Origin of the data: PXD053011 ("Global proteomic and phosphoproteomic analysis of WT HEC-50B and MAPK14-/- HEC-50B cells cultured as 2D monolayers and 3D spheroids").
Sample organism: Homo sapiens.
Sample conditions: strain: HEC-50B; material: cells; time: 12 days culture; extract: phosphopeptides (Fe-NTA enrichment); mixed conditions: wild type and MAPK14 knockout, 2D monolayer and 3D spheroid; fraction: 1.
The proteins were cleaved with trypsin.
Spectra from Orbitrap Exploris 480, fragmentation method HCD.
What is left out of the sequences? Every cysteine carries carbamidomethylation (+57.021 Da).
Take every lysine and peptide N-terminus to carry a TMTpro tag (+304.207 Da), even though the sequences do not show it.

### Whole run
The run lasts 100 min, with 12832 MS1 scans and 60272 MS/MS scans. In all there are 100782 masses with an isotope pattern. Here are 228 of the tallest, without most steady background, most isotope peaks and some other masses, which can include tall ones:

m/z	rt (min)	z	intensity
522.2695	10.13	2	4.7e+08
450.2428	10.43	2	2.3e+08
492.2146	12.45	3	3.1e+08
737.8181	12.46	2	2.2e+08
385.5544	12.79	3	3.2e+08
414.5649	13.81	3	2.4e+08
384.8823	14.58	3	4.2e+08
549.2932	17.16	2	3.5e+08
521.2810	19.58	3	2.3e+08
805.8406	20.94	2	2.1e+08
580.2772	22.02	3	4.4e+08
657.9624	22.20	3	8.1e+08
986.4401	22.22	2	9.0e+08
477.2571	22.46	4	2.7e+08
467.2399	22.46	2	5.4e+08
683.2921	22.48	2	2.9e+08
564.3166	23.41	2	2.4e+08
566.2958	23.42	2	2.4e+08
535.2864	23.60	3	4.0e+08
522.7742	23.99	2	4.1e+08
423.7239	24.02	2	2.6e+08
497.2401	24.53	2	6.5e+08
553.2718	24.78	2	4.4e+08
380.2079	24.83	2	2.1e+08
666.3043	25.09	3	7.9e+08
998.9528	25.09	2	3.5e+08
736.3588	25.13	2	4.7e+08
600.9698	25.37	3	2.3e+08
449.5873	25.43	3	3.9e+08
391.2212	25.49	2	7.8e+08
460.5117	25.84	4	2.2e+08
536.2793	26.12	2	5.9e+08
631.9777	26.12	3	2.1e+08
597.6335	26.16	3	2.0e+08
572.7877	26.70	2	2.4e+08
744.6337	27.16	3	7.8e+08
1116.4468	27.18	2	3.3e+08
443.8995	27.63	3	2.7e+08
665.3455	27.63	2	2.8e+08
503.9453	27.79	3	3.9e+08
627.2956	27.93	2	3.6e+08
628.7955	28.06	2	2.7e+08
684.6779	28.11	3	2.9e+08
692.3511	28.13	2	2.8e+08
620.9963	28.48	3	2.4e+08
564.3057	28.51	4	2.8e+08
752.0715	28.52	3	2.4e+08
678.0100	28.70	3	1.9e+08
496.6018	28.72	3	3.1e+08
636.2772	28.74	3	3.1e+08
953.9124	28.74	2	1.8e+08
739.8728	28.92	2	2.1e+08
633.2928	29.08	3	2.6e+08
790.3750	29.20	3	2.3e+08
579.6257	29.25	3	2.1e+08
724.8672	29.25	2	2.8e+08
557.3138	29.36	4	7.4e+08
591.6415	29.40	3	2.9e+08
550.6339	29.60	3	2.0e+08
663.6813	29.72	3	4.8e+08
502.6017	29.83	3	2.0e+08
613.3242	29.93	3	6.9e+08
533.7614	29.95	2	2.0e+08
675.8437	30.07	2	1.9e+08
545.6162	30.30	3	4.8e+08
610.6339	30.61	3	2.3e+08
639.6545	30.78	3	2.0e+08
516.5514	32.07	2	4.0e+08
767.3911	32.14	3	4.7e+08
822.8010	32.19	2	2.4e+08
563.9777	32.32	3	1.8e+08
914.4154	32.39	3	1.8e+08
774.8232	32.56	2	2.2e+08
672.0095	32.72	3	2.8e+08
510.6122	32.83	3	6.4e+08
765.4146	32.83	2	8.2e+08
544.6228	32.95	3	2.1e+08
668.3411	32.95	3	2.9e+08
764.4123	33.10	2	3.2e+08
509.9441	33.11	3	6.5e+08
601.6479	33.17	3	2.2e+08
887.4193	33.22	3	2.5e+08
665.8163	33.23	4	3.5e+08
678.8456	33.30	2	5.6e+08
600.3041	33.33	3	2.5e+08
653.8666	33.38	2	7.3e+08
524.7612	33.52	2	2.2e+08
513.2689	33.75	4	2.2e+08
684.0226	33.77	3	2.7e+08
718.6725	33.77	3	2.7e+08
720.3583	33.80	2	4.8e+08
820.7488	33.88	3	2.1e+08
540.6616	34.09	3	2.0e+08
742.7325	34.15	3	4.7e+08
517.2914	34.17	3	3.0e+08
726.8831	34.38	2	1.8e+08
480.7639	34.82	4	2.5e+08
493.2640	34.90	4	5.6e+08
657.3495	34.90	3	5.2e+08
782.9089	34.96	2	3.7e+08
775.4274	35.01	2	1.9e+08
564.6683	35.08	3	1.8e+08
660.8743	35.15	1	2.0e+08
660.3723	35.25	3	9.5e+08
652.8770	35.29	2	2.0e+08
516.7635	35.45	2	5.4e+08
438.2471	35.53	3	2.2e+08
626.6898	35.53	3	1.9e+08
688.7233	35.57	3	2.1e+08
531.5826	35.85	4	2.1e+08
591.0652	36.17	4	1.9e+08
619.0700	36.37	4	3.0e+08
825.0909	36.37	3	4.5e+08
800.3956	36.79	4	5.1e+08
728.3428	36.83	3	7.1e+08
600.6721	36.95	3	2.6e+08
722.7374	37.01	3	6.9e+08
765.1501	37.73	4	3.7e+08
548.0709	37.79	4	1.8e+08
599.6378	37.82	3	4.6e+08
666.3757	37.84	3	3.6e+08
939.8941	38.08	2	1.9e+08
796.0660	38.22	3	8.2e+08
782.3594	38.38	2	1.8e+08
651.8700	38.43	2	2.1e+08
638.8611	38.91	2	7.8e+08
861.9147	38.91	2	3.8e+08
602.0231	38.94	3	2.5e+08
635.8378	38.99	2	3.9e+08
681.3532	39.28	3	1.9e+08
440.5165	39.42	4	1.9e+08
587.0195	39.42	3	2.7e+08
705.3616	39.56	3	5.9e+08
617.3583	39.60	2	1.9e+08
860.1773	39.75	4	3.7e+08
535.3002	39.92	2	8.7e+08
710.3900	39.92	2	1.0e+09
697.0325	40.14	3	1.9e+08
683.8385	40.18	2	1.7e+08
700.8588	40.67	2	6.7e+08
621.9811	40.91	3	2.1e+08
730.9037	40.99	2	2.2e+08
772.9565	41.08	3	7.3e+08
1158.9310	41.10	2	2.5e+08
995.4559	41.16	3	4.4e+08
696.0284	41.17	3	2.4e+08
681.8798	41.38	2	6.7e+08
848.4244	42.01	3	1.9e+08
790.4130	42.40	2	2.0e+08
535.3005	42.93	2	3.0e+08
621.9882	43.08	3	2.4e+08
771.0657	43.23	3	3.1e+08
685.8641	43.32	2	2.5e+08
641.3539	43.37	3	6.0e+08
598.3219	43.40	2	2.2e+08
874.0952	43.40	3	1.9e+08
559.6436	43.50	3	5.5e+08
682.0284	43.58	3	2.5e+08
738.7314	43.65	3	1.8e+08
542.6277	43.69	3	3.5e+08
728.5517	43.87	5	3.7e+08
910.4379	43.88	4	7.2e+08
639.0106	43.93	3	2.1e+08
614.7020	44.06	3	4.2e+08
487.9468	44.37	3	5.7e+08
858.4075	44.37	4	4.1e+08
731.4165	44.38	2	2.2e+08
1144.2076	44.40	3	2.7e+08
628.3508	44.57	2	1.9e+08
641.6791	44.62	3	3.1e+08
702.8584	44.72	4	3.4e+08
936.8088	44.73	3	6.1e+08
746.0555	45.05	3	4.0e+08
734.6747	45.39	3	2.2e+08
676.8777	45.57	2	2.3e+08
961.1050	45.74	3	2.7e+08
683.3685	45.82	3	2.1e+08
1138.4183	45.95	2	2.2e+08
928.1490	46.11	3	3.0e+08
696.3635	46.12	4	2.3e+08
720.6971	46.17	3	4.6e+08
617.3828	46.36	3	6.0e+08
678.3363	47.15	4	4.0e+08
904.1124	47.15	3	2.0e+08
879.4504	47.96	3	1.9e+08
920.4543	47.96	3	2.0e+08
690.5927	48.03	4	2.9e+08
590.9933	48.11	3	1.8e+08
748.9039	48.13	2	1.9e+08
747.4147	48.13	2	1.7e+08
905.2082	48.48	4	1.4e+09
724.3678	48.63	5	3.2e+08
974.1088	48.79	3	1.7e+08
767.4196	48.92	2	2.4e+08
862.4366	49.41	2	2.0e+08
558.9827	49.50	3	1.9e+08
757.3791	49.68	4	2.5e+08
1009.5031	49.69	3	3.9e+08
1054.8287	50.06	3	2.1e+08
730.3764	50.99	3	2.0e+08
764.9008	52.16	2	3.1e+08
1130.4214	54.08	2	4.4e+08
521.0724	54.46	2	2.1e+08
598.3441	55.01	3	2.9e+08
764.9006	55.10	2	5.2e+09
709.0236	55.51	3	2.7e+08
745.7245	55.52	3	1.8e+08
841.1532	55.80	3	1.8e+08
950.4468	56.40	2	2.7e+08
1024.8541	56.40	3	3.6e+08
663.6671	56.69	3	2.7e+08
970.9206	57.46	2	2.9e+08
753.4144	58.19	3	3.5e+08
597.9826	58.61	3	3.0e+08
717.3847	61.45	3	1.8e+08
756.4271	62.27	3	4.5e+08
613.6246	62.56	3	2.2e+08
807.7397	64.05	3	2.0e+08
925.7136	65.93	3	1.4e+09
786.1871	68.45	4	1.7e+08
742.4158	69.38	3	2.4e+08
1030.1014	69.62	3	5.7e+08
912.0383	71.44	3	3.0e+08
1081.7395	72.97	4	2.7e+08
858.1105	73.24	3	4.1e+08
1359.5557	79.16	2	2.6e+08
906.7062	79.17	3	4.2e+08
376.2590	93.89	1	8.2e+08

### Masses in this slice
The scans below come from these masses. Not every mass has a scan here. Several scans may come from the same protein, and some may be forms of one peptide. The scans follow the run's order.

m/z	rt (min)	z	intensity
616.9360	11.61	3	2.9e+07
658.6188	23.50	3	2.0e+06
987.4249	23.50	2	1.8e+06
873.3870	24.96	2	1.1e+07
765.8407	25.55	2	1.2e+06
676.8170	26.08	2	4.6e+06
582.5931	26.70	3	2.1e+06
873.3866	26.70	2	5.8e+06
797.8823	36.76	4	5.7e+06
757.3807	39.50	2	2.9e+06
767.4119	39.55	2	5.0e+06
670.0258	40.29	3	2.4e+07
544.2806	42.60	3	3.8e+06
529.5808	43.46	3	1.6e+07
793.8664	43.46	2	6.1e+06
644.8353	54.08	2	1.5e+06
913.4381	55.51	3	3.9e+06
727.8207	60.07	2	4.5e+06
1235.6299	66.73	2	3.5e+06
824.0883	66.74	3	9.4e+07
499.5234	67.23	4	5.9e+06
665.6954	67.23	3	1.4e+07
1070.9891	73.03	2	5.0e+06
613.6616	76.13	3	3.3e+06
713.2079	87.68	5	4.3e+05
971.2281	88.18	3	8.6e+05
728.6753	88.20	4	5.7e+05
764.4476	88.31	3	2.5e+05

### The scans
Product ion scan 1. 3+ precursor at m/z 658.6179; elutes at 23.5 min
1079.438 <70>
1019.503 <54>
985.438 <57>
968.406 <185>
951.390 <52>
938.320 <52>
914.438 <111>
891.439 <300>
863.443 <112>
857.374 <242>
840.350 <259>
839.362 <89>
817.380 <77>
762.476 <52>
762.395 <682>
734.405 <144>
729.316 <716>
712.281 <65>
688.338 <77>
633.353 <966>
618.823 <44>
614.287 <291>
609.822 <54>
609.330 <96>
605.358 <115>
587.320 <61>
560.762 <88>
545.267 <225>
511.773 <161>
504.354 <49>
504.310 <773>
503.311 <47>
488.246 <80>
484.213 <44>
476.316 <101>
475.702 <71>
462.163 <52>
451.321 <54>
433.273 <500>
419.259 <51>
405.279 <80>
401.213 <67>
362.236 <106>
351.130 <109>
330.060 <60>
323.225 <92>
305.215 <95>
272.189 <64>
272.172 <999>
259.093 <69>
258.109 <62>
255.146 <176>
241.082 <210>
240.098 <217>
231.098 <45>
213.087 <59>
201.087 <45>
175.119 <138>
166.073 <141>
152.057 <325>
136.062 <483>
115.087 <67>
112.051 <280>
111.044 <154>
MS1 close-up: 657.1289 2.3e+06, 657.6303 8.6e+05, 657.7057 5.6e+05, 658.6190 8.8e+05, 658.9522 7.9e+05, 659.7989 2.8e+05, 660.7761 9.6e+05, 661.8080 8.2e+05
Assigned peaks: 175.119 -> y1, 272.172 -> y2, 401.213 -> y3, 488.246 -> y4, 545.267 -> y5, 362.236 -> b1, 433.273 -> b2, 504.310 -> b3, 633.353 -> b4, 762.395 -> b5, 891.439 -> b6, 1019.503 -> b7, 255.146 -> y2-NH3, 614.287 -> y6-H3PO4, 729.316 -> y7-H3PO4, 857.374 -> y8-H3PO4, 938.320 -> y8-NH3, 985.438 -> y9-H3PO4, 405.279 -> a2, 476.316 -> a3, 605.358 -> a4, 734.405 -> a5, 863.443 -> a6, 201.087 -> internal-AE, 231.098 -> internal-EE-CO, 240.098 -> internal-EQ-H2O, 241.082 -> internal-EE-H2O, 258.109 -> internal-EQ, 259.093 -> internal-EE, 305.215 -> tag ion
Match: GAAEEEQQDS(ph)GSEPR (99%)
Protein: Probable ATP-dependent RNA helicase DDX41 (DDX41, Q9UJV9)

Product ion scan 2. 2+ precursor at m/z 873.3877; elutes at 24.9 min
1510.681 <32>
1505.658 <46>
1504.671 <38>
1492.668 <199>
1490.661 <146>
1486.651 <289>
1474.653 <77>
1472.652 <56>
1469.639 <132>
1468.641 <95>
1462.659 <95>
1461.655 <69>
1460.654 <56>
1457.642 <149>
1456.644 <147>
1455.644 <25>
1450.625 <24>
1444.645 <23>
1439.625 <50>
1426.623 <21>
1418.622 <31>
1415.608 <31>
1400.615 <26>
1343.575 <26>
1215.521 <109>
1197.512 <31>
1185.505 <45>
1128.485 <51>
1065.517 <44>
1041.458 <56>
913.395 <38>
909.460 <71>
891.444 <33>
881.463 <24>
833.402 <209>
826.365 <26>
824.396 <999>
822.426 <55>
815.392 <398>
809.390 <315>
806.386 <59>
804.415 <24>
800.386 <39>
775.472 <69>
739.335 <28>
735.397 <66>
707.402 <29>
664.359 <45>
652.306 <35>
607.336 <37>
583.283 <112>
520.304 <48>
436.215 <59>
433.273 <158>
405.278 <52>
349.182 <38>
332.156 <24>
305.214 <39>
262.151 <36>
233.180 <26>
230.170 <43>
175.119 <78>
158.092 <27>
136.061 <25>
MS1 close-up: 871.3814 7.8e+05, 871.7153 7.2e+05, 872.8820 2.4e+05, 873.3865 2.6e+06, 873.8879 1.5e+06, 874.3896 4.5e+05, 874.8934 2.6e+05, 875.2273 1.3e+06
Assigned peaks: 175.119 -> y1, 262.151 -> y2, 349.182 -> y3, 436.215 -> y4, 583.283 -> y5, 433.273 -> b1, 520.304 -> b2, 607.336 -> b3, 664.359 -> b4, 735.397 -> b5, 822.426 -> b6, 909.460 -> b7, 158.092 -> y1-NH3, 332.156 -> y3-NH3, 652.306 -> y6-H3PO4, 739.335 -> y7-H3PO4, 826.365 -> y8-H3PO4, 913.395 -> y9-H3PO4, 1041.458 -> y11-H3PO4, 1128.485 -> y12-H3PO4, 1215.521 -> y13-H3PO4, 804.415 -> b6-H2O, 891.444 -> b7-H2O, 1065.517 -> b9-H3PO4, 405.278 -> a1, 707.402 -> a5, 881.463 -> a7, 824.396 -> precursor-H3PO4²⁺, 305.214 -> tag ion
Match: QSSGASSSS(ph)FSSSR (90%); or QSSGASSS(ph)SFSSSR (10%)
The fragments leave the site open.
Protein: ATP-dependent RNA helicase DDX3X (DDX3X, O00571)

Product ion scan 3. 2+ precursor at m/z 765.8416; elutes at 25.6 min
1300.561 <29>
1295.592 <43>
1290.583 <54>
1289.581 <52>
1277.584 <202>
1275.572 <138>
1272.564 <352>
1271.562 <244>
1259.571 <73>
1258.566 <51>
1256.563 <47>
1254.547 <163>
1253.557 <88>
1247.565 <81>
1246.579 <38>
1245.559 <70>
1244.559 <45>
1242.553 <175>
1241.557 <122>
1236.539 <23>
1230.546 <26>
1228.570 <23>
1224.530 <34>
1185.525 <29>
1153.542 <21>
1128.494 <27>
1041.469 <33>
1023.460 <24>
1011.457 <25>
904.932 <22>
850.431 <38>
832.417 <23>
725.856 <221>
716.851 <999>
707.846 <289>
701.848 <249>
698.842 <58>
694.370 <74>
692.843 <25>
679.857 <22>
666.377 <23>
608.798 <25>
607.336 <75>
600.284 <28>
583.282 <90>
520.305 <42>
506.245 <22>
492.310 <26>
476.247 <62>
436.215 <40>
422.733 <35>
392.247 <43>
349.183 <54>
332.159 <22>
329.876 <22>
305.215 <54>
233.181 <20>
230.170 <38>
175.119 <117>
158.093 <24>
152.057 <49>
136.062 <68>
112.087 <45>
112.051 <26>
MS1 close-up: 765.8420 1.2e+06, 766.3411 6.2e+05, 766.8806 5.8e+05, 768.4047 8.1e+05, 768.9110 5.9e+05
Compared with scan 2, the neutral mass is about 215.09 Da lighter. Shared peaks include scan 2's y1, y3, y4 and y5. Shifted by that mass: scan 2's b3 to 392.247 (b1 here), b5 to 520.305 (b3 here), b6 to 607.336 (b4 here), b7 to 694.370 (b5 here).
Assigned peaks: 175.119 -> y1, 349.183 -> y3, 436.215 -> y4, 583.282 -> y5, 392.247 -> b1, 520.305 -> b3, 607.336 -> b4, 694.370 -> b5, 158.093 -> y1-NH3, 332.159 -> y3-NH3, 492.310 -> a3, 666.377 -> a5, 716.851 -> precursor-H3PO4²⁺, 112.087 -> imm R-NH3, 305.215 -> tag ion
Match: SGASSSS(ph)FSSSR (50%); or SGASSS(ph)SFSSSR (40%)
The fragments leave the site open.
Protein: ATP-dependent RNA helicase DDX3X (DDX3X, O00571)

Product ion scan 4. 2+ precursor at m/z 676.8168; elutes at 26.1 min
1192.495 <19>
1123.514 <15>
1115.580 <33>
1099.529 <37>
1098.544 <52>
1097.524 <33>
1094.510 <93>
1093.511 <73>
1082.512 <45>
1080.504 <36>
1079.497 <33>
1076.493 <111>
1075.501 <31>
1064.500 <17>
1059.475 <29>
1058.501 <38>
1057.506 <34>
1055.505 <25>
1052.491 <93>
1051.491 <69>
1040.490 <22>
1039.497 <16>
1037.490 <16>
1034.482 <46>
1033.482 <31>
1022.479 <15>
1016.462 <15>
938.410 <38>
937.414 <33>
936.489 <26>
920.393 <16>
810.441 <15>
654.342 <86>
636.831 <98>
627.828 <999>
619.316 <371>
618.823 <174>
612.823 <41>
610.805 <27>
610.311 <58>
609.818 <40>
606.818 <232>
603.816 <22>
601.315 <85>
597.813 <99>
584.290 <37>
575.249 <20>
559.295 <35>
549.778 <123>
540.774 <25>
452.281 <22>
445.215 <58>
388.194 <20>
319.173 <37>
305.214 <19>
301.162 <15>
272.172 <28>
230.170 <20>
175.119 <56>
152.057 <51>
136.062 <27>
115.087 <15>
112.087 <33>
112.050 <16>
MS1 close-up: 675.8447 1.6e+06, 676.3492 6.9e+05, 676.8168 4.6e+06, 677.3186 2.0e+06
Assigned peaks: 175.119 -> y1, 319.173 -> y3, 452.281 -> b1, 654.342 -> b3, 810.441 -> b4, 301.162 -> y3-H2O, 388.194 -> y4-H3PO4, 445.215 -> y5-H3PO4, 601.315 -> y6-H3PO4, 936.489 -> b6-H3PO4, 1016.462 -> b6-H2O, 540.774 -> b8-H3PO4²⁺, 627.828 -> precursor-H3PO4²⁺, 112.087 -> imm R-NH3, 305.214 -> tag ion
Match: FSDRGS(ph)GSR (80%)
Protein: ATP-dependent RNA helicase DDX3X (DDX3X, O00571), if the peptide is right

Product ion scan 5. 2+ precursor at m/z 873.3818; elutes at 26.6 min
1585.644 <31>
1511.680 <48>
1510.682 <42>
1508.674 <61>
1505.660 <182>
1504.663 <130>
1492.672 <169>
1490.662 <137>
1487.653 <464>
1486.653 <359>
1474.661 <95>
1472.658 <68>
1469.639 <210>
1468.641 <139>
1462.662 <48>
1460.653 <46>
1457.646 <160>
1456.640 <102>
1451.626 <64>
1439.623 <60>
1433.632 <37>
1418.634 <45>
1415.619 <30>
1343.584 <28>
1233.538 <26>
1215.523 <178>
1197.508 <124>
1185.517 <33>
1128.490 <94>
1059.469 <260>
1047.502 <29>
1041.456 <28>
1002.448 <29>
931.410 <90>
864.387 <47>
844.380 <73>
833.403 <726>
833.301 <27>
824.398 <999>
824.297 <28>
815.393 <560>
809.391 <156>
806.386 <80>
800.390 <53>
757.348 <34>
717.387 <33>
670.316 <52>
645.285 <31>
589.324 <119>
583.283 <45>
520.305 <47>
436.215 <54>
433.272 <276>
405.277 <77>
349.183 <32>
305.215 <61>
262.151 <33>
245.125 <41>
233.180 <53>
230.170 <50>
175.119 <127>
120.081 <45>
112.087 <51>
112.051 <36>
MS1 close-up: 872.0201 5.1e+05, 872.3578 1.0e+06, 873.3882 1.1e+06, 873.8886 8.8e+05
The same precursor as scan 2, but 2 min later. A modification may sit on another residue here, which would move the fragments between the two sites. Recurring here: that scan's b1, b2, y1, y2, y3, y4 and y5.
Assigned peaks: 175.119 -> y1, 262.151 -> y2, 349.183 -> y3, 436.215 -> y4, 583.283 -> y5, 670.316 -> y6, 757.348 -> y7, 844.380 -> y8, 931.410 -> y9, 1002.448 -> y10, 1059.469 -> y11, 433.272 -> b1, 520.305 -> b2, 245.125 -> y2-NH3, 1041.456 -> y11-H2O, 1128.490 -> y12-H3PO4, 1215.523 -> y13-H3PO4, 589.324 -> b3-H3PO4, 717.387 -> b5-H3PO4, 405.277 -> a1, 824.398 -> precursor-H3PO4²⁺, 864.387 -> precursor-H2O²⁺, 112.087 -> imm R-NH3, 120.081 -> imm F, 305.215 -> tag ion
Match: QSS(ph)GASSSSFSSSR (90%)
Protein: ATP-dependent RNA helicase DDX3X (DDX3X, O00571)

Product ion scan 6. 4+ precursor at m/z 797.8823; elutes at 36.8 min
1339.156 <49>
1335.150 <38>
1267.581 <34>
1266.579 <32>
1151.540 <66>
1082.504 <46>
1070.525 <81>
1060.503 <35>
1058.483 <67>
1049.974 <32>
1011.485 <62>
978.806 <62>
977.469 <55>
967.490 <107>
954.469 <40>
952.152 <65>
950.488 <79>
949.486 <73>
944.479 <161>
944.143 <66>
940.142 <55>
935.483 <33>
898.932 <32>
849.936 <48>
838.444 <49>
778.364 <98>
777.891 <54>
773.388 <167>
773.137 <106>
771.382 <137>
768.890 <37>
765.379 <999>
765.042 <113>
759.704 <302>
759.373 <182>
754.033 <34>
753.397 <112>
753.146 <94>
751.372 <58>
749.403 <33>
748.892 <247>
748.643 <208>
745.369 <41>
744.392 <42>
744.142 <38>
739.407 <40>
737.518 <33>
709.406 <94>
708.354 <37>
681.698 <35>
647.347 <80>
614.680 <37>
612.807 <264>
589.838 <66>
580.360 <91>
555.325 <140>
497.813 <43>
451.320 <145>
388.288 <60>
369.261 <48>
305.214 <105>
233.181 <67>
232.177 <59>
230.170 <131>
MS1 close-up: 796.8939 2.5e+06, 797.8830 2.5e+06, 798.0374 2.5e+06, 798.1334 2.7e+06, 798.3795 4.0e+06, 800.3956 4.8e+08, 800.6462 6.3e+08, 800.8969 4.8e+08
Assigned peaks: 451.320 -> y1, 580.360 -> y2, 709.406 -> y3, 838.444 -> y4, 967.490 -> y5, 1082.504 -> y6, 898.932 -> y9²⁺, 737.518 -> b1, 369.261 -> b1²⁺, 497.813 -> b3²⁺, 555.325 -> b4²⁺, 949.486 -> y5-H2O, 1151.540 -> y7-H3PO4, 1266.579 -> y8-H3PO4, 849.936 -> y9-H3PO4²⁺, 589.838 -> b5-H3PO4²⁺, 647.347 -> b6-H3PO4²⁺, 773.137 -> precursor-H3PO4⁴⁺, 305.214 -> tag ion, 773.388 -> precursor-H3PO4⁴⁺ M+1, 950.488 -> y5-H2O M+1, 1267.581 -> y8-H3PO4 M+1
Match: KQEDS(ph)DKDS(ph)DEEEEK isolated at M+1 (99%)
Protein: AT-rich interactive domain-containing protein 4A (ARID4A, P29374)

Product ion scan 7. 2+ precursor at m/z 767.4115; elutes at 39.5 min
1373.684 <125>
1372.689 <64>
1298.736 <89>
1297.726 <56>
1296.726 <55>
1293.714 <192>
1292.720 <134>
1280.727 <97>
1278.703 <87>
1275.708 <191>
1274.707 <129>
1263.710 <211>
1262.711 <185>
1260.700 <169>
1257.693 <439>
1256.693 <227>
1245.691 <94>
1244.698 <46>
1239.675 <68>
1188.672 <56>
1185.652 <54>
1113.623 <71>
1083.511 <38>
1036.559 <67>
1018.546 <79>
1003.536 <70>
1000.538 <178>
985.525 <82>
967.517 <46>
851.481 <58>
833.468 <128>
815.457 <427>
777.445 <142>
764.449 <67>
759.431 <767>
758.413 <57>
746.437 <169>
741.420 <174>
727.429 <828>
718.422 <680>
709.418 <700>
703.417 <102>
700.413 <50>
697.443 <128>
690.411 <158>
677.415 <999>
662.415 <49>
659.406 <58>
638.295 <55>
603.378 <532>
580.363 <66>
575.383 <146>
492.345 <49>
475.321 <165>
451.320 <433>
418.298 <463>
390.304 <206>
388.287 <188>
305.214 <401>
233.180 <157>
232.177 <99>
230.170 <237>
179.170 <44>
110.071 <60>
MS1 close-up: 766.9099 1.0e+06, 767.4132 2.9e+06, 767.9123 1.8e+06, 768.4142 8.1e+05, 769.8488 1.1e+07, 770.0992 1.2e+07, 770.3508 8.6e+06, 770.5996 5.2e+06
Assigned peaks: 451.320 -> y1, 580.363 -> y2, 677.415 -> y3, 418.298 -> b1, 475.321 -> b2, 603.378 -> b3, 690.411 -> b4, 1083.511 -> b7, 659.406 -> y3-H2O, 746.437 -> y4-H3PO4, 833.468 -> y5-H3PO4, 1018.546 -> y7-H3PO4, 759.431 -> b5-H3PO4, 985.525 -> b7-H3PO4, 390.304 -> a1, 575.383 -> a3, 662.415 -> a4, 718.422 -> precursor-H3PO4²⁺, 758.413 -> precursor-H2O²⁺, 305.214 -> tag ion
Match: LGQSS(ph)PEK (98%)
Protein: AT-rich interactive domain-containing protein 4A (ARID4A, P29374)

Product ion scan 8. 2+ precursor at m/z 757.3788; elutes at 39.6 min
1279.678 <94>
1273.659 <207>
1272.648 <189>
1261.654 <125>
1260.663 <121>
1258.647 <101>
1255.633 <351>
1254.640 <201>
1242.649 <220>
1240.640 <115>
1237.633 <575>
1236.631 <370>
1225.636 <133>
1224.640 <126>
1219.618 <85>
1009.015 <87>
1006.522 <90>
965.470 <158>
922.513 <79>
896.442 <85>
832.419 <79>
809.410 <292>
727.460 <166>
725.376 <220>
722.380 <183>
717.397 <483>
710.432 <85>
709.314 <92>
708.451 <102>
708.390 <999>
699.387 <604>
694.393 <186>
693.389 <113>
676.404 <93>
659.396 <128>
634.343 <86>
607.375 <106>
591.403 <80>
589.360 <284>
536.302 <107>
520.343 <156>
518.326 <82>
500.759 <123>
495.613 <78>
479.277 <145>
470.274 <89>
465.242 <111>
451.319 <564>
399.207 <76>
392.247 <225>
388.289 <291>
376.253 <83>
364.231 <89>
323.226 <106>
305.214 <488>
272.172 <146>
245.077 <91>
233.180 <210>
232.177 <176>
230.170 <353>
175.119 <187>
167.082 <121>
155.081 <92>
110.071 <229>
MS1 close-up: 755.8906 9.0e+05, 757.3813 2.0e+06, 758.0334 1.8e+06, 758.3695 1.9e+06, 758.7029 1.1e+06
Assigned peaks: 451.319 -> y1, 392.247 -> b1, 479.277 -> b2, 536.302 -> b3, 722.380 -> b4, 809.410 -> b5, 896.442 -> b6, 520.343 -> y2-H3PO4, 607.375 -> y3-H3PO4, 965.470 -> b7-H3PO4, 708.390 -> precursor-H3PO4²⁺, 305.214 -> tag ion
Match: SSGWSSS(ph)K (99%)
Protein: ATP-dependent RNA helicase DDX3X (DDX3X, O00571)

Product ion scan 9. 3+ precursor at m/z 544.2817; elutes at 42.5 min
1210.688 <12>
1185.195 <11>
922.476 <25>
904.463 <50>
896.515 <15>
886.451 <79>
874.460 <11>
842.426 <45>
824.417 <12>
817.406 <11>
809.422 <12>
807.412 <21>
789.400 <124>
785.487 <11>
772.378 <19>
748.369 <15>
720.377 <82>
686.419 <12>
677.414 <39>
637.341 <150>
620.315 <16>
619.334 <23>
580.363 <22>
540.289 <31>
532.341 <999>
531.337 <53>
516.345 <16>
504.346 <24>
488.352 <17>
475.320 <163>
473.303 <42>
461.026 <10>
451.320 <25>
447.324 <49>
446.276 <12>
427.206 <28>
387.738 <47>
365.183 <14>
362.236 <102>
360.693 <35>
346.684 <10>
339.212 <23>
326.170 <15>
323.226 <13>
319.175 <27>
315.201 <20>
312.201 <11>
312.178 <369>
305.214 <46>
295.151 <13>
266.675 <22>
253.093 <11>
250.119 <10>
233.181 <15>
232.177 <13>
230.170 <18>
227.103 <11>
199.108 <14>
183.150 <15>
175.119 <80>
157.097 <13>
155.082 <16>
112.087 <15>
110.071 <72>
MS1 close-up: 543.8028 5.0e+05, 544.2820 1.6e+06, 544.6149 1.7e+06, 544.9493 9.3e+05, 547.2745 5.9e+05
Assigned peaks: 175.119 -> y1, 312.178 -> y2, 427.206 -> y3, 540.289 -> y4, 637.341 -> y5, 319.175 -> y5²⁺, 362.236 -> b1, 475.320 -> b2, 532.341 -> b3, 295.151 -> y2-NH3, 619.334 -> y5-H2O, 620.315 -> y5-NH3, 720.377 -> y6-H3PO4, 360.693 -> y6-H3PO4²⁺, 807.412 -> y7-H3PO4, 904.463 -> y8-H3PO4, 896.515 -> b7-H3PO4, 447.324 -> a2, 504.346 -> a3, 155.082 -> internal-GP, 253.093 -> internal-DH, 326.170 -> internal-PLD, 110.071 -> imm H, 112.087 -> imm R-NH3, 305.214 -> tag ion
Match: GLGPPST(ph)PLDHR (98%)
Protein: Semaphorin-4B (SEMA4B, Q9NPR2)

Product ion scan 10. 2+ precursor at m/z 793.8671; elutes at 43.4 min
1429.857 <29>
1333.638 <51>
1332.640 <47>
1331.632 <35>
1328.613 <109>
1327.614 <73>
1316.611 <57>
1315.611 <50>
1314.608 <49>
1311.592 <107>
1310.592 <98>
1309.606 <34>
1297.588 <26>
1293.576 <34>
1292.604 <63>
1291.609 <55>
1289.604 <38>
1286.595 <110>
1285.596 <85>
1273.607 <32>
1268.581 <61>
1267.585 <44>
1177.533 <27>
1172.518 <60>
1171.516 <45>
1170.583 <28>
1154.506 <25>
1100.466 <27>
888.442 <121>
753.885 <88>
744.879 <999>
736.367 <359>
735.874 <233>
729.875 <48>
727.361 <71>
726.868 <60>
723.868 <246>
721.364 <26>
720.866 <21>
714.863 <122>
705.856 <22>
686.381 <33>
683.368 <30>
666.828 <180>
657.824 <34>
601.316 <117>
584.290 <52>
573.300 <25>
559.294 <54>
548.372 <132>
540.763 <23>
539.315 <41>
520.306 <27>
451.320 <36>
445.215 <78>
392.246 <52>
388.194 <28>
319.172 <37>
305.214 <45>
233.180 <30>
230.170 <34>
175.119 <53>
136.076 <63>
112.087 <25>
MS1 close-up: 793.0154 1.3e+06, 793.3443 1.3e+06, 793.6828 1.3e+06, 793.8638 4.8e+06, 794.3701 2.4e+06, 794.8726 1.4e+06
Assigned peaks: 175.119 -> y1, 319.172 -> y3, 392.246 -> b1, 539.315 -> b2, 686.381 -> b3, 888.442 -> b5, 388.194 -> y4-H3PO4, 445.215 -> y5-H3PO4, 601.316 -> y6-H3PO4, 1170.583 -> b8-H3PO4, 657.824 -> b10-H3PO4²⁺, 744.879 -> precursor-H3PO4²⁺, 112.087 -> imm R-NH3, 305.214 -> tag ion
Match: SFFSDRGS(ph)GSR (95%); or SFFSDRGSGS(ph)R (5%)
The fragments leave the site open.
Protein: ATP-dependent RNA helicase DDX3X (DDX3X, O00571)

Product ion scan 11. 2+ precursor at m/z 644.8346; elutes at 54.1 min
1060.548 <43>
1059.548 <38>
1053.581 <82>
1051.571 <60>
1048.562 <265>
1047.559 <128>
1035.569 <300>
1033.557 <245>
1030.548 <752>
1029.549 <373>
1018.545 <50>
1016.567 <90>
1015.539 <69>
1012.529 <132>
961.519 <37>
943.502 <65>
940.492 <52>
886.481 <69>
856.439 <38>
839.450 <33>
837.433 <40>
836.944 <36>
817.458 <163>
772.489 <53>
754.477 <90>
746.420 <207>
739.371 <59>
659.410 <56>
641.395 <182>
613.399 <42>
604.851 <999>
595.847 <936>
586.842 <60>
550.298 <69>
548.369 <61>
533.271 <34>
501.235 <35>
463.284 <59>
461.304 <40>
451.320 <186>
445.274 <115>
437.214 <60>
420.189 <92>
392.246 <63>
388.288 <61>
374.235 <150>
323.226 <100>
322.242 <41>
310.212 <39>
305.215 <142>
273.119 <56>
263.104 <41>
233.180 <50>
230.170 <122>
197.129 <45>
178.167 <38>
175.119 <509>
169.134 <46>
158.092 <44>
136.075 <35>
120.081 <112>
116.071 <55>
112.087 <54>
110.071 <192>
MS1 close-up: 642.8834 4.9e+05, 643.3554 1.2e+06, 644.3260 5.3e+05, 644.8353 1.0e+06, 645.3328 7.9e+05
Assigned peaks: 175.119 -> y1, 437.214 -> y3, 550.298 -> y4, 746.420 -> y6, 817.458 -> y7, 739.371 -> b4, 158.092 -> y1-NH3, 273.119 -> y2-NH3, 420.189 -> y3-NH3, 533.271 -> y4-NH3, 445.274 -> b2-H3PO4, 641.395 -> b4-H3PO4, 754.477 -> b5-H3PO4, 1016.567 -> b7-H3PO4, 595.847 -> precursor-H3PO4²⁺, 310.212 -> internal-PVI, 112.087 -> imm R-NH3, 120.081 -> imm F, 305.215 -> tag ion
Match: S(ph)APVIFDR (99%)
Protein: Sorting nexin-2 (SNX2, O60749)

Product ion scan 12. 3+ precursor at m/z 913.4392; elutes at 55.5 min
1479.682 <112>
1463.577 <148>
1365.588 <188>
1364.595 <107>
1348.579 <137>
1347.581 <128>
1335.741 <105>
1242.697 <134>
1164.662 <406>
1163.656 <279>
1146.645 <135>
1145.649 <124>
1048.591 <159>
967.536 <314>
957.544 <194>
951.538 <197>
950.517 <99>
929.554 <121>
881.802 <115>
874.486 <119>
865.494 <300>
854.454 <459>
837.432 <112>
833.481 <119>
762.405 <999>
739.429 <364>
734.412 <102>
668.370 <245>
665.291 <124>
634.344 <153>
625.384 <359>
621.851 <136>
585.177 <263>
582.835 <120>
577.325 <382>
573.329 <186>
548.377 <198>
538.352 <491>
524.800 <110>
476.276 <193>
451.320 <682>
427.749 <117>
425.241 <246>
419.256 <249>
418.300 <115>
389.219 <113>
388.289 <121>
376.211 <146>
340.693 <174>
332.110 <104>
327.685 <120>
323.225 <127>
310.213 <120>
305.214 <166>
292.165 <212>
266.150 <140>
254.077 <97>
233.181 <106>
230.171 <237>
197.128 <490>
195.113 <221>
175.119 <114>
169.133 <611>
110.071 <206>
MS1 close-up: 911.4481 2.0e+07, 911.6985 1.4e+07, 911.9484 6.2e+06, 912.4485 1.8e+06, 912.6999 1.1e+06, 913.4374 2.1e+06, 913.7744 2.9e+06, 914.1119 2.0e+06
Assigned peaks: 451.320 -> y1, 538.352 -> y2, 625.384 -> y3, 739.429 -> y4, 854.454 -> y5, 967.536 -> y6, 1163.656 -> y8, 419.256 -> b1, 476.276 -> b2, 577.325 -> b3, 634.344 -> b4, 762.405 -> b5, 837.432 -> y5-NH3, 950.517 -> y6-NH3, 1048.591 -> y7-H2O, 524.800 -> y7-H2O²⁺, 1145.649 -> y8-H2O, 573.329 -> y8-H2O²⁺, 1364.595 -> b11-H3PO4, 734.412 -> a5, 169.133 -> internal-PV-CO, 197.128 -> internal-PV, 310.213 -> internal-LPV, 332.110 -> internal-DSE, 425.241 -> internal-DLPV, 305.214 -> tag ion, 1146.645 -> y8-H2O M+1
Match: NGTGQS(ph)SDSEDLPVLDNSSK (40%); or NGTGQSS(ph)DSEDLPVLDNSSK (40%); or NGTGQSSDS(ph)EDLPVLDNSSK (20%)
The fragments leave the site open.
Protein: AT-rich interactive domain-containing protein 4A (ARID4A, P29374)

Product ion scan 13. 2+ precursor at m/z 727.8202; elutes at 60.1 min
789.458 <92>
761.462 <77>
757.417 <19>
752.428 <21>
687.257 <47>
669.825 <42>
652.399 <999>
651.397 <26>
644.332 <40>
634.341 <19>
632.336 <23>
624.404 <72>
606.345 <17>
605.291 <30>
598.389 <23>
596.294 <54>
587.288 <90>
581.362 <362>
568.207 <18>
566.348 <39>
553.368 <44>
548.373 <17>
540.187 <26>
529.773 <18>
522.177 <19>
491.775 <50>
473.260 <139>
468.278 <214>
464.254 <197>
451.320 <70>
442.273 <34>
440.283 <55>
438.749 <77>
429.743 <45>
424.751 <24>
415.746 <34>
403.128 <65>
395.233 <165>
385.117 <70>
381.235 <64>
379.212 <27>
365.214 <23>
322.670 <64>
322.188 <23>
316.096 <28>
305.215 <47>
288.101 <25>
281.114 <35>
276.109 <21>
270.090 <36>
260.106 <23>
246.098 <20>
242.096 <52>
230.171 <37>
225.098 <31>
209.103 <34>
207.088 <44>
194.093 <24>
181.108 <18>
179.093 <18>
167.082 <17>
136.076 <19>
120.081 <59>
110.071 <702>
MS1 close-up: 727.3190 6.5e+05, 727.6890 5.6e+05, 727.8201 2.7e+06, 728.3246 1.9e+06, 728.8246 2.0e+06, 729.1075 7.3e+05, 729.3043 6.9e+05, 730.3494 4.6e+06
Assigned peaks: 281.114 -> y2, 468.278 -> b1, 581.362 -> b2, 652.399 -> b3, 789.458 -> b4, 395.233 -> b4²⁺, 438.749 -> b5²⁺, 568.207 -> y5-H3PO4, 429.743 -> b5-H2O²⁺, 473.260 -> b6-H3PO4²⁺, 596.294 -> b8-H3PO4²⁺, 440.283 -> a1, 553.368 -> a2, 624.404 -> a3, 761.462 -> a4, 181.108 -> internal-AH-CO, 207.088 -> internal-HS-H2O, 209.103 -> internal-AH, 225.098 -> internal-HS, 322.188 -> internal-LAH, 110.071 -> imm H, 120.081 -> imm F, 136.076 -> imm Y, 305.215 -> tag ion
Match: YLAHSS(ph)MDF (60%); or YLAHS(ph)SMDF (35%)
The fragments leave the site open.
Protein: Probable ATP-dependent RNA helicase DDX41 (DDX41, Q9UJV9)

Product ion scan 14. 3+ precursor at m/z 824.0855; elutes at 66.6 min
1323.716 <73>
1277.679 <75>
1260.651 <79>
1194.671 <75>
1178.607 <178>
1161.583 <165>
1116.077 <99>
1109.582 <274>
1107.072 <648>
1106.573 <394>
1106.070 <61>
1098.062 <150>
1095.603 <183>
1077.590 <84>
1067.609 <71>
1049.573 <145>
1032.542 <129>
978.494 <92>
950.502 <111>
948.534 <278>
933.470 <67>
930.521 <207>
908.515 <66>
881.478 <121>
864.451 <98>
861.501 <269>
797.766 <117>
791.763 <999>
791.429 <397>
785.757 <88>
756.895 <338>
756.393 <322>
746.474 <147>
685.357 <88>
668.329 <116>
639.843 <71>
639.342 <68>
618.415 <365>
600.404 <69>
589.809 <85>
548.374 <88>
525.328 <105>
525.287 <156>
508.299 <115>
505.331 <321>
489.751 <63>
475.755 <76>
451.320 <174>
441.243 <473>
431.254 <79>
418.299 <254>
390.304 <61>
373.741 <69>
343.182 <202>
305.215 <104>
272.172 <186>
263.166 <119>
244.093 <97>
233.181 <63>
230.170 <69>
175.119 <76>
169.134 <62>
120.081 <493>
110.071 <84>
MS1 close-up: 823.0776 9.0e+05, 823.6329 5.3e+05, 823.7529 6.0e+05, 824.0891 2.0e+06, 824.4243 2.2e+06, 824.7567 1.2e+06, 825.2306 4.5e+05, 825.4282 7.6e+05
Assigned peaks: 175.119 -> y1, 272.172 -> y2, 525.328 -> y4, 263.166 -> y4²⁺, 685.357 -> y5, 343.182 -> y5²⁺, 881.478 -> y7, 441.243 -> y7²⁺, 418.299 -> b1, 505.331 -> b2, 618.415 -> b3, 746.474 -> b4, 861.501 -> b5, 948.534 -> b6, 1095.603 -> b7, 1194.671 -> b8, 1323.716 -> b9, 508.299 -> y4-NH3, 668.329 -> y5-NH3, 864.451 -> y7-NH3, 950.502 -> y8-H3PO4, 475.755 -> y8-H3PO4²⁺, 1049.573 -> y9-H3PO4, 525.287 -> y9-H3PO4²⁺, 1178.607 -> y10-H3PO4, 589.809 -> y10-H3PO4²⁺, 1277.679 -> y11-H3PO4, 639.342 -> y11-H3PO4²⁺, 756.393 -> y13-H3PO4²⁺, 600.404 -> b3-H2O, 930.521 -> b6-H2O, 1077.590 -> b7-H2O, 390.304 -> a1, 1067.609 -> a7, 791.429 -> precursor-H3PO4³⁺, 244.093 -> internal-QD, 120.081 -> imm F, 305.215 -> tag ion, 639.843 -> y11-H3PO4²⁺ M+1, 756.895 -> y13-H3PO4²⁺ M+1, 791.763 -> precursor-H3PO4³⁺ M+1
Match: LSIQDSFVEVS(ph)PVCPRPR (99%)
Protein: Semaphorin-4B (SEMA4B, Q9NPR2)

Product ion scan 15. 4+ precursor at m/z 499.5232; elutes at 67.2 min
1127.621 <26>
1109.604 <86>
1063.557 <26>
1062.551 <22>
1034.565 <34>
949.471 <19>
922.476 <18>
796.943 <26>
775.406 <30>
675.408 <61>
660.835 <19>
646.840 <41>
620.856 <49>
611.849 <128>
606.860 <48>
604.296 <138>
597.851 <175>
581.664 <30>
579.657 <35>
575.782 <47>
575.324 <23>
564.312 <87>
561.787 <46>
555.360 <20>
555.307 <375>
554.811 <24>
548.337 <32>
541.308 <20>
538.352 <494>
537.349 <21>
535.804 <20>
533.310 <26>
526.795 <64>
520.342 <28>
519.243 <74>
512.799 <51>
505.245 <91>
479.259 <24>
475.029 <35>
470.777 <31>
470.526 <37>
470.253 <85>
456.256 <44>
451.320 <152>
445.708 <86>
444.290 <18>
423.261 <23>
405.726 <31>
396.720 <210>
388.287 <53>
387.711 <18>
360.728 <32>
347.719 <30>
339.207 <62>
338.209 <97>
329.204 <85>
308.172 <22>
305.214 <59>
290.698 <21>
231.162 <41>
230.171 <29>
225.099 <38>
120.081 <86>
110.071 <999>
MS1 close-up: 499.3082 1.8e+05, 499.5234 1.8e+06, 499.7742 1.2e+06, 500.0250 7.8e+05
Assigned peaks: 451.320 -> y1, 538.352 -> y2, 675.408 -> y3, 338.209 -> y3²⁺, 423.261 -> y5²⁺, 231.162 -> b1²⁺, 445.708 -> b4²⁺, 519.243 -> b5²⁺, 575.782 -> b6²⁺, 604.296 -> b7²⁺, 660.835 -> b8²⁺, 520.342 -> y2-H2O, 329.204 -> y3-H2O²⁺, 339.207 -> b3-H3PO4²⁺, 396.720 -> b4-H3PO4²⁺, 470.253 -> b5-H3PO4²⁺, 526.795 -> b6-H3PO4²⁺, 1109.604 -> b7-H3PO4, 555.307 -> b7-H3PO4²⁺, 611.849 -> b8-H3PO4²⁺, 475.029 -> precursor-H3PO4⁴⁺, 225.099 -> internal-HS, 308.172 -> internal-GLH, 110.071 -> imm H, 120.081 -> imm F, 305.214 -> tag ion
Match: RFS(ph)DFLGLHSK (99%)
Protein: Sorting nexin-2 (SNX2, O60749)

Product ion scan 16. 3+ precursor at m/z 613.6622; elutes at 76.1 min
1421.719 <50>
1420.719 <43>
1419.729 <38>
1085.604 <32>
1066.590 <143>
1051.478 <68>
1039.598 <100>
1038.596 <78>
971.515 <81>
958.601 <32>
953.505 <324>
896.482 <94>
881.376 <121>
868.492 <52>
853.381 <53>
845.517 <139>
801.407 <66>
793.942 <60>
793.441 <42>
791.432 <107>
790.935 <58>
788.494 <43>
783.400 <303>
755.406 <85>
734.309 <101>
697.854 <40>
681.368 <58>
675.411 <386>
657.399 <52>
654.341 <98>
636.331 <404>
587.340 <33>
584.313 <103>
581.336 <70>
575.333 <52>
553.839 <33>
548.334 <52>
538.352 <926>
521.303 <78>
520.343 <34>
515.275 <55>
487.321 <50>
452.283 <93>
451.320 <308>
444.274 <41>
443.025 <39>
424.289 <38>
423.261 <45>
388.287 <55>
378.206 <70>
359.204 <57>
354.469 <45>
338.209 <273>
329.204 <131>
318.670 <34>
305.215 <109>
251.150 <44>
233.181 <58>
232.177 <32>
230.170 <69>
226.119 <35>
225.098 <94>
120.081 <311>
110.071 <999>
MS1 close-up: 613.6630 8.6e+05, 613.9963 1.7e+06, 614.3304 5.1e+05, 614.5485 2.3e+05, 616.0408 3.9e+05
Relative to scan 15, the neutral mass is about 156.10 Da lighter. Shared peaks include that scan's y1, y2, y3, y3²⁺ and y5²⁺.
Assigned peaks: 451.320 -> y1, 538.352 -> y2, 675.411 -> y3, 338.209 -> y3²⁺, 788.494 -> y4, 845.517 -> y5, 423.261 -> y5²⁺, 958.601 -> y6, 452.283 -> b1, 734.309 -> b3, 881.376 -> b4, 1051.478 -> b6, 520.343 -> y2-H2O, 657.399 -> y3-H2O, 329.204 -> y3-H2O²⁺, 521.303 -> b2-H3PO4, 636.331 -> b3-H3PO4, 783.400 -> b4-H3PO4, 896.482 -> b5-H3PO4, 953.505 -> b6-H3PO4, 1066.590 -> b7-H3PO4, 424.289 -> a1, 853.381 -> a4, 225.098 -> internal-HS, 251.150 -> internal-LH, 110.071 -> imm H, 120.081 -> imm F, 305.215 -> tag ion
Match: FS(ph)DFLGLHSK (99%)
Protein: Sorting nexin-2 (SNX2, O60749)

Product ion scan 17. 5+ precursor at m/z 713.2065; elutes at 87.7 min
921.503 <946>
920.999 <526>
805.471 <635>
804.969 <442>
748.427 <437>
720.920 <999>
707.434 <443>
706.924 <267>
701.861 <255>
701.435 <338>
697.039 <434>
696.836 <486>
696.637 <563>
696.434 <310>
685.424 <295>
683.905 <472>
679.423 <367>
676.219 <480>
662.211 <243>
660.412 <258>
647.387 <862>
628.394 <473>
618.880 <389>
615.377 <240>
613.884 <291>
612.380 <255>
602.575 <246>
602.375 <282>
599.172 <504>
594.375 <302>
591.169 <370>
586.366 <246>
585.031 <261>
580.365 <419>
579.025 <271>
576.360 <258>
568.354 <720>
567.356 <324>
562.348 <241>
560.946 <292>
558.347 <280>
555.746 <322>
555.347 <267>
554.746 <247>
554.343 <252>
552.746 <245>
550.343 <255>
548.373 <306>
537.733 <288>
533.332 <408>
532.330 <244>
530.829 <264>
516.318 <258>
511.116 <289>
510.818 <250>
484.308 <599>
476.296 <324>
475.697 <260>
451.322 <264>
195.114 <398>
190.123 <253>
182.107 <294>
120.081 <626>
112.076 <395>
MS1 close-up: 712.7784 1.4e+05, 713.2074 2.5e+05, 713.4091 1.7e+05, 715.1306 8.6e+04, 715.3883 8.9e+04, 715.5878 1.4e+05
Assigned peaks: 451.322 -> y1, 548.373 -> y2, 683.905 -> y9²⁺, 748.427 -> y10²⁺, 804.969 -> y11²⁺, 484.308 -> b3²⁺, 568.354 -> b5²⁺, 618.880 -> b6²⁺, 647.387 -> b7²⁺, 720.920 -> b8²⁺, 920.999 -> b12²⁺, 558.347 -> y7-NH3²⁺, 120.081 -> imm F, 805.471 -> y11²⁺ M+1, 921.503 -> b12²⁺ M+1
Match: KTEPATGFIDGDLIESFLDISRPK (90%)
Protein: DNA damage-binding protein 1 (DDB1, Q16531)

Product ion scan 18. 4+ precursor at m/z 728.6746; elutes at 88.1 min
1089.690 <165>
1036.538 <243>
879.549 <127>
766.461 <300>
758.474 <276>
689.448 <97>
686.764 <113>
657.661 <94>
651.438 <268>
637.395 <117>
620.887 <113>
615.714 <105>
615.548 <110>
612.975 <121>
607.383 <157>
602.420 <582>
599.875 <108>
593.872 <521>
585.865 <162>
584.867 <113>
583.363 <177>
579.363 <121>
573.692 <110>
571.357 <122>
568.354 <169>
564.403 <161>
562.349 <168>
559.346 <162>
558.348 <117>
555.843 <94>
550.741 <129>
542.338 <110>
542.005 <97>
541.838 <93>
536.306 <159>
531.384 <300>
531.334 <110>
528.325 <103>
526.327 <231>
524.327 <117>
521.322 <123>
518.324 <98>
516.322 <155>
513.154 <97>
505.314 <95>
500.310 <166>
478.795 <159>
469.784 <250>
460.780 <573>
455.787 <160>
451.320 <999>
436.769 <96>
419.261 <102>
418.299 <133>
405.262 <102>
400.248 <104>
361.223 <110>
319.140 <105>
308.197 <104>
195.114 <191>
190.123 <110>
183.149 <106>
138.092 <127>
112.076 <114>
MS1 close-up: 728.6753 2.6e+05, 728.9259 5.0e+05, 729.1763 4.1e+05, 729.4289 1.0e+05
Assigned peaks: 451.320 -> y1, 564.403 -> y2, 651.438 -> y3, 766.461 -> y4, 879.549 -> y5, 1089.690 -> y7, 593.872 -> y8²⁺, 637.395 -> y9²⁺, 418.299 -> b1, 531.384 -> b2, 602.420 -> b3, 689.448 -> b4, 584.867 -> y8-H2O²⁺, 758.474 -> b5-H3PO4, 1036.538 -> b7-H2O, 308.197 -> internal-PPL, 536.306 -> internal-PPLLD
Match: LIASS(ph)PTLISGITSPPLLDSIK (95%)
Protein: Zinc finger protein 362 (ZNF362, Q5T0B9)

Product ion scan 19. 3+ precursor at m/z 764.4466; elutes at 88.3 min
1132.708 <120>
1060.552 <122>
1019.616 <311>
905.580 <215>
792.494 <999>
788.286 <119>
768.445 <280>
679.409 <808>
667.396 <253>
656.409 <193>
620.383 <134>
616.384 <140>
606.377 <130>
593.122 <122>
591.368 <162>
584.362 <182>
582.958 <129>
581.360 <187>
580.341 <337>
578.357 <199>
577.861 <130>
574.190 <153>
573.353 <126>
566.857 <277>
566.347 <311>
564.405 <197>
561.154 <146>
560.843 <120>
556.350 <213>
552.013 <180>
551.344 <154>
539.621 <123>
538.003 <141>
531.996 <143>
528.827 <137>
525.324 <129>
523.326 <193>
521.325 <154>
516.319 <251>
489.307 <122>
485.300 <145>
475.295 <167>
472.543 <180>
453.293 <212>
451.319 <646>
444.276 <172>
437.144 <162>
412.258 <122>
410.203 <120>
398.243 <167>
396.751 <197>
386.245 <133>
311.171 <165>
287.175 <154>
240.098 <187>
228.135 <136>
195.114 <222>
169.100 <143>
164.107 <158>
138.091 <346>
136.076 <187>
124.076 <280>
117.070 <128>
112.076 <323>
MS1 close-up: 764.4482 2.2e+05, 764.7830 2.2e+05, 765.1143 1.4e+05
Assigned peaks: 451.319 -> y1, 566.347 -> y2, 667.396 -> y3, 768.445 -> y4, 1060.552 -> y6, 580.341 -> b2, 679.409 -> b3, 792.494 -> b4, 905.580 -> b5, 1019.616 -> b6, 1132.708 -> b7, 136.076 -> imm Y
Match: QFVLLNLVYETTDK (99%)
Protein: Anterior gradient protein 2 homolog (AGR2, O95994)

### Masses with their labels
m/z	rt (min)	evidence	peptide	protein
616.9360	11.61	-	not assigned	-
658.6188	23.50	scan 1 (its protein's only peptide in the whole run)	GAAEEEQQDS(ph)GSEPR	DDX41 (rests on one peptide)
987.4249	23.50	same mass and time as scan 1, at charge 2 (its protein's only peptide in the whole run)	GAAEEEQQDS(ph)GSEPR	DDX41 (rests on one peptide)
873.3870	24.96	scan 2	QSSGASSSS(ph)FSSSR (site uncertain)	DDX3X
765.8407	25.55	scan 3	SGASSSS(ph)FSSSR (site uncertain)	DDX3X
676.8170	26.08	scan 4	FSDRGS(ph)GSR (uncertain)	DDX3X, if the peptide is right
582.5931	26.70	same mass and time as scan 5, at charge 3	QSS(ph)GASSSSFSSSR	DDX3X
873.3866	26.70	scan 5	QSS(ph)GASSSSFSSSR	DDX3X
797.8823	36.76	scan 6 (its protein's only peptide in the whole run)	KQEDS(ph)DKDS(ph)DEEEEK isolated at M+1	ARID4A (rests on one peptide)
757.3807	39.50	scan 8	SSGWSSS(ph)K	DDX3X
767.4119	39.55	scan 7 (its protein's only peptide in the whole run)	LGQSS(ph)PEK	ARID4A (rests on one peptide)
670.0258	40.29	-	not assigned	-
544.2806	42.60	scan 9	GLGPPST(ph)PLDHR	SEMA4B
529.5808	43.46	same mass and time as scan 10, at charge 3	SFFSDRGS(ph)GSR (site uncertain)	DDX3X
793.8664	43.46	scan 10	SFFSDRGS(ph)GSR (site uncertain)	DDX3X
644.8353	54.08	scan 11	S(ph)APVIFDR	SNX2
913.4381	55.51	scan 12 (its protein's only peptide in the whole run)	NGTGQS(ph)SDSEDLPVLDNSSK (site uncertain)	ARID4A (rests on one peptide)
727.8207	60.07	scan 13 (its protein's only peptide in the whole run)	YLAHSS(ph)MDF (site uncertain)	DDX41 (rests on one peptide)
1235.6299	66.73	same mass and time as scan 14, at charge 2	LSIQDSFVEVS(ph)PVCPRPR	SEMA4B
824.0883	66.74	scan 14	LSIQDSFVEVS(ph)PVCPRPR	SEMA4B
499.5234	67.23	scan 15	RFS(ph)DFLGLHSK	SNX2
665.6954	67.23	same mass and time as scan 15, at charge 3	RFS(ph)DFLGLHSK	SNX2
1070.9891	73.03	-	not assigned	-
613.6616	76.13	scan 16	FS(ph)DFLGLHSK	SNX2
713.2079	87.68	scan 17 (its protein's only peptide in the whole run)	KTEPATGFIDGDLIESFLDISRPK	DDB1 (rests on one peptide)
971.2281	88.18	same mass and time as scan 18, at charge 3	LIASS(ph)PTLISGITSPPLLDSIK	ZNF362
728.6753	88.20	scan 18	LIASS(ph)PTLISGITSPPLLDSIK	ZNF362
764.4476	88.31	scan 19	QFVLLNLVYETTDK	AGR2

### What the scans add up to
- Scans 1 and 13: 2 peptides of Probable ATP-dependent RNA helicase DDX41 (DDX41, Q9UJV9). These scans cover residues 57-71 and 614-622 of its 622 residues.
- Scans 2, 3, 5, 8 and 10: 4 peptides of ATP-dependent RNA helicase DDX3X (DDX3X, O00571). These scans cover residues 57-64, 83-93 and 604-617 of its 662 residues. Scan 4 may belong here too.
- Scans 6, 7 and 12: 3 peptides of AT-rich interactive domain-containing protein 4A (ARID4A, P29374). These scans cover residues 534-548, 860-867 and 1103-1122 of its 1257 residues.
- Scans 9 and 14: 2 peptides of Semaphorin-4B (SEMA4B, Q9NPR2). These scans cover residues 774-785 and 808-825 of its 837 residues.
- Scans 11, 15 and 16: 3 peptides of Sorting nexin-2 (SNX2, O60749). These scans cover residues 119-126 and 183-193 of its 519 residues.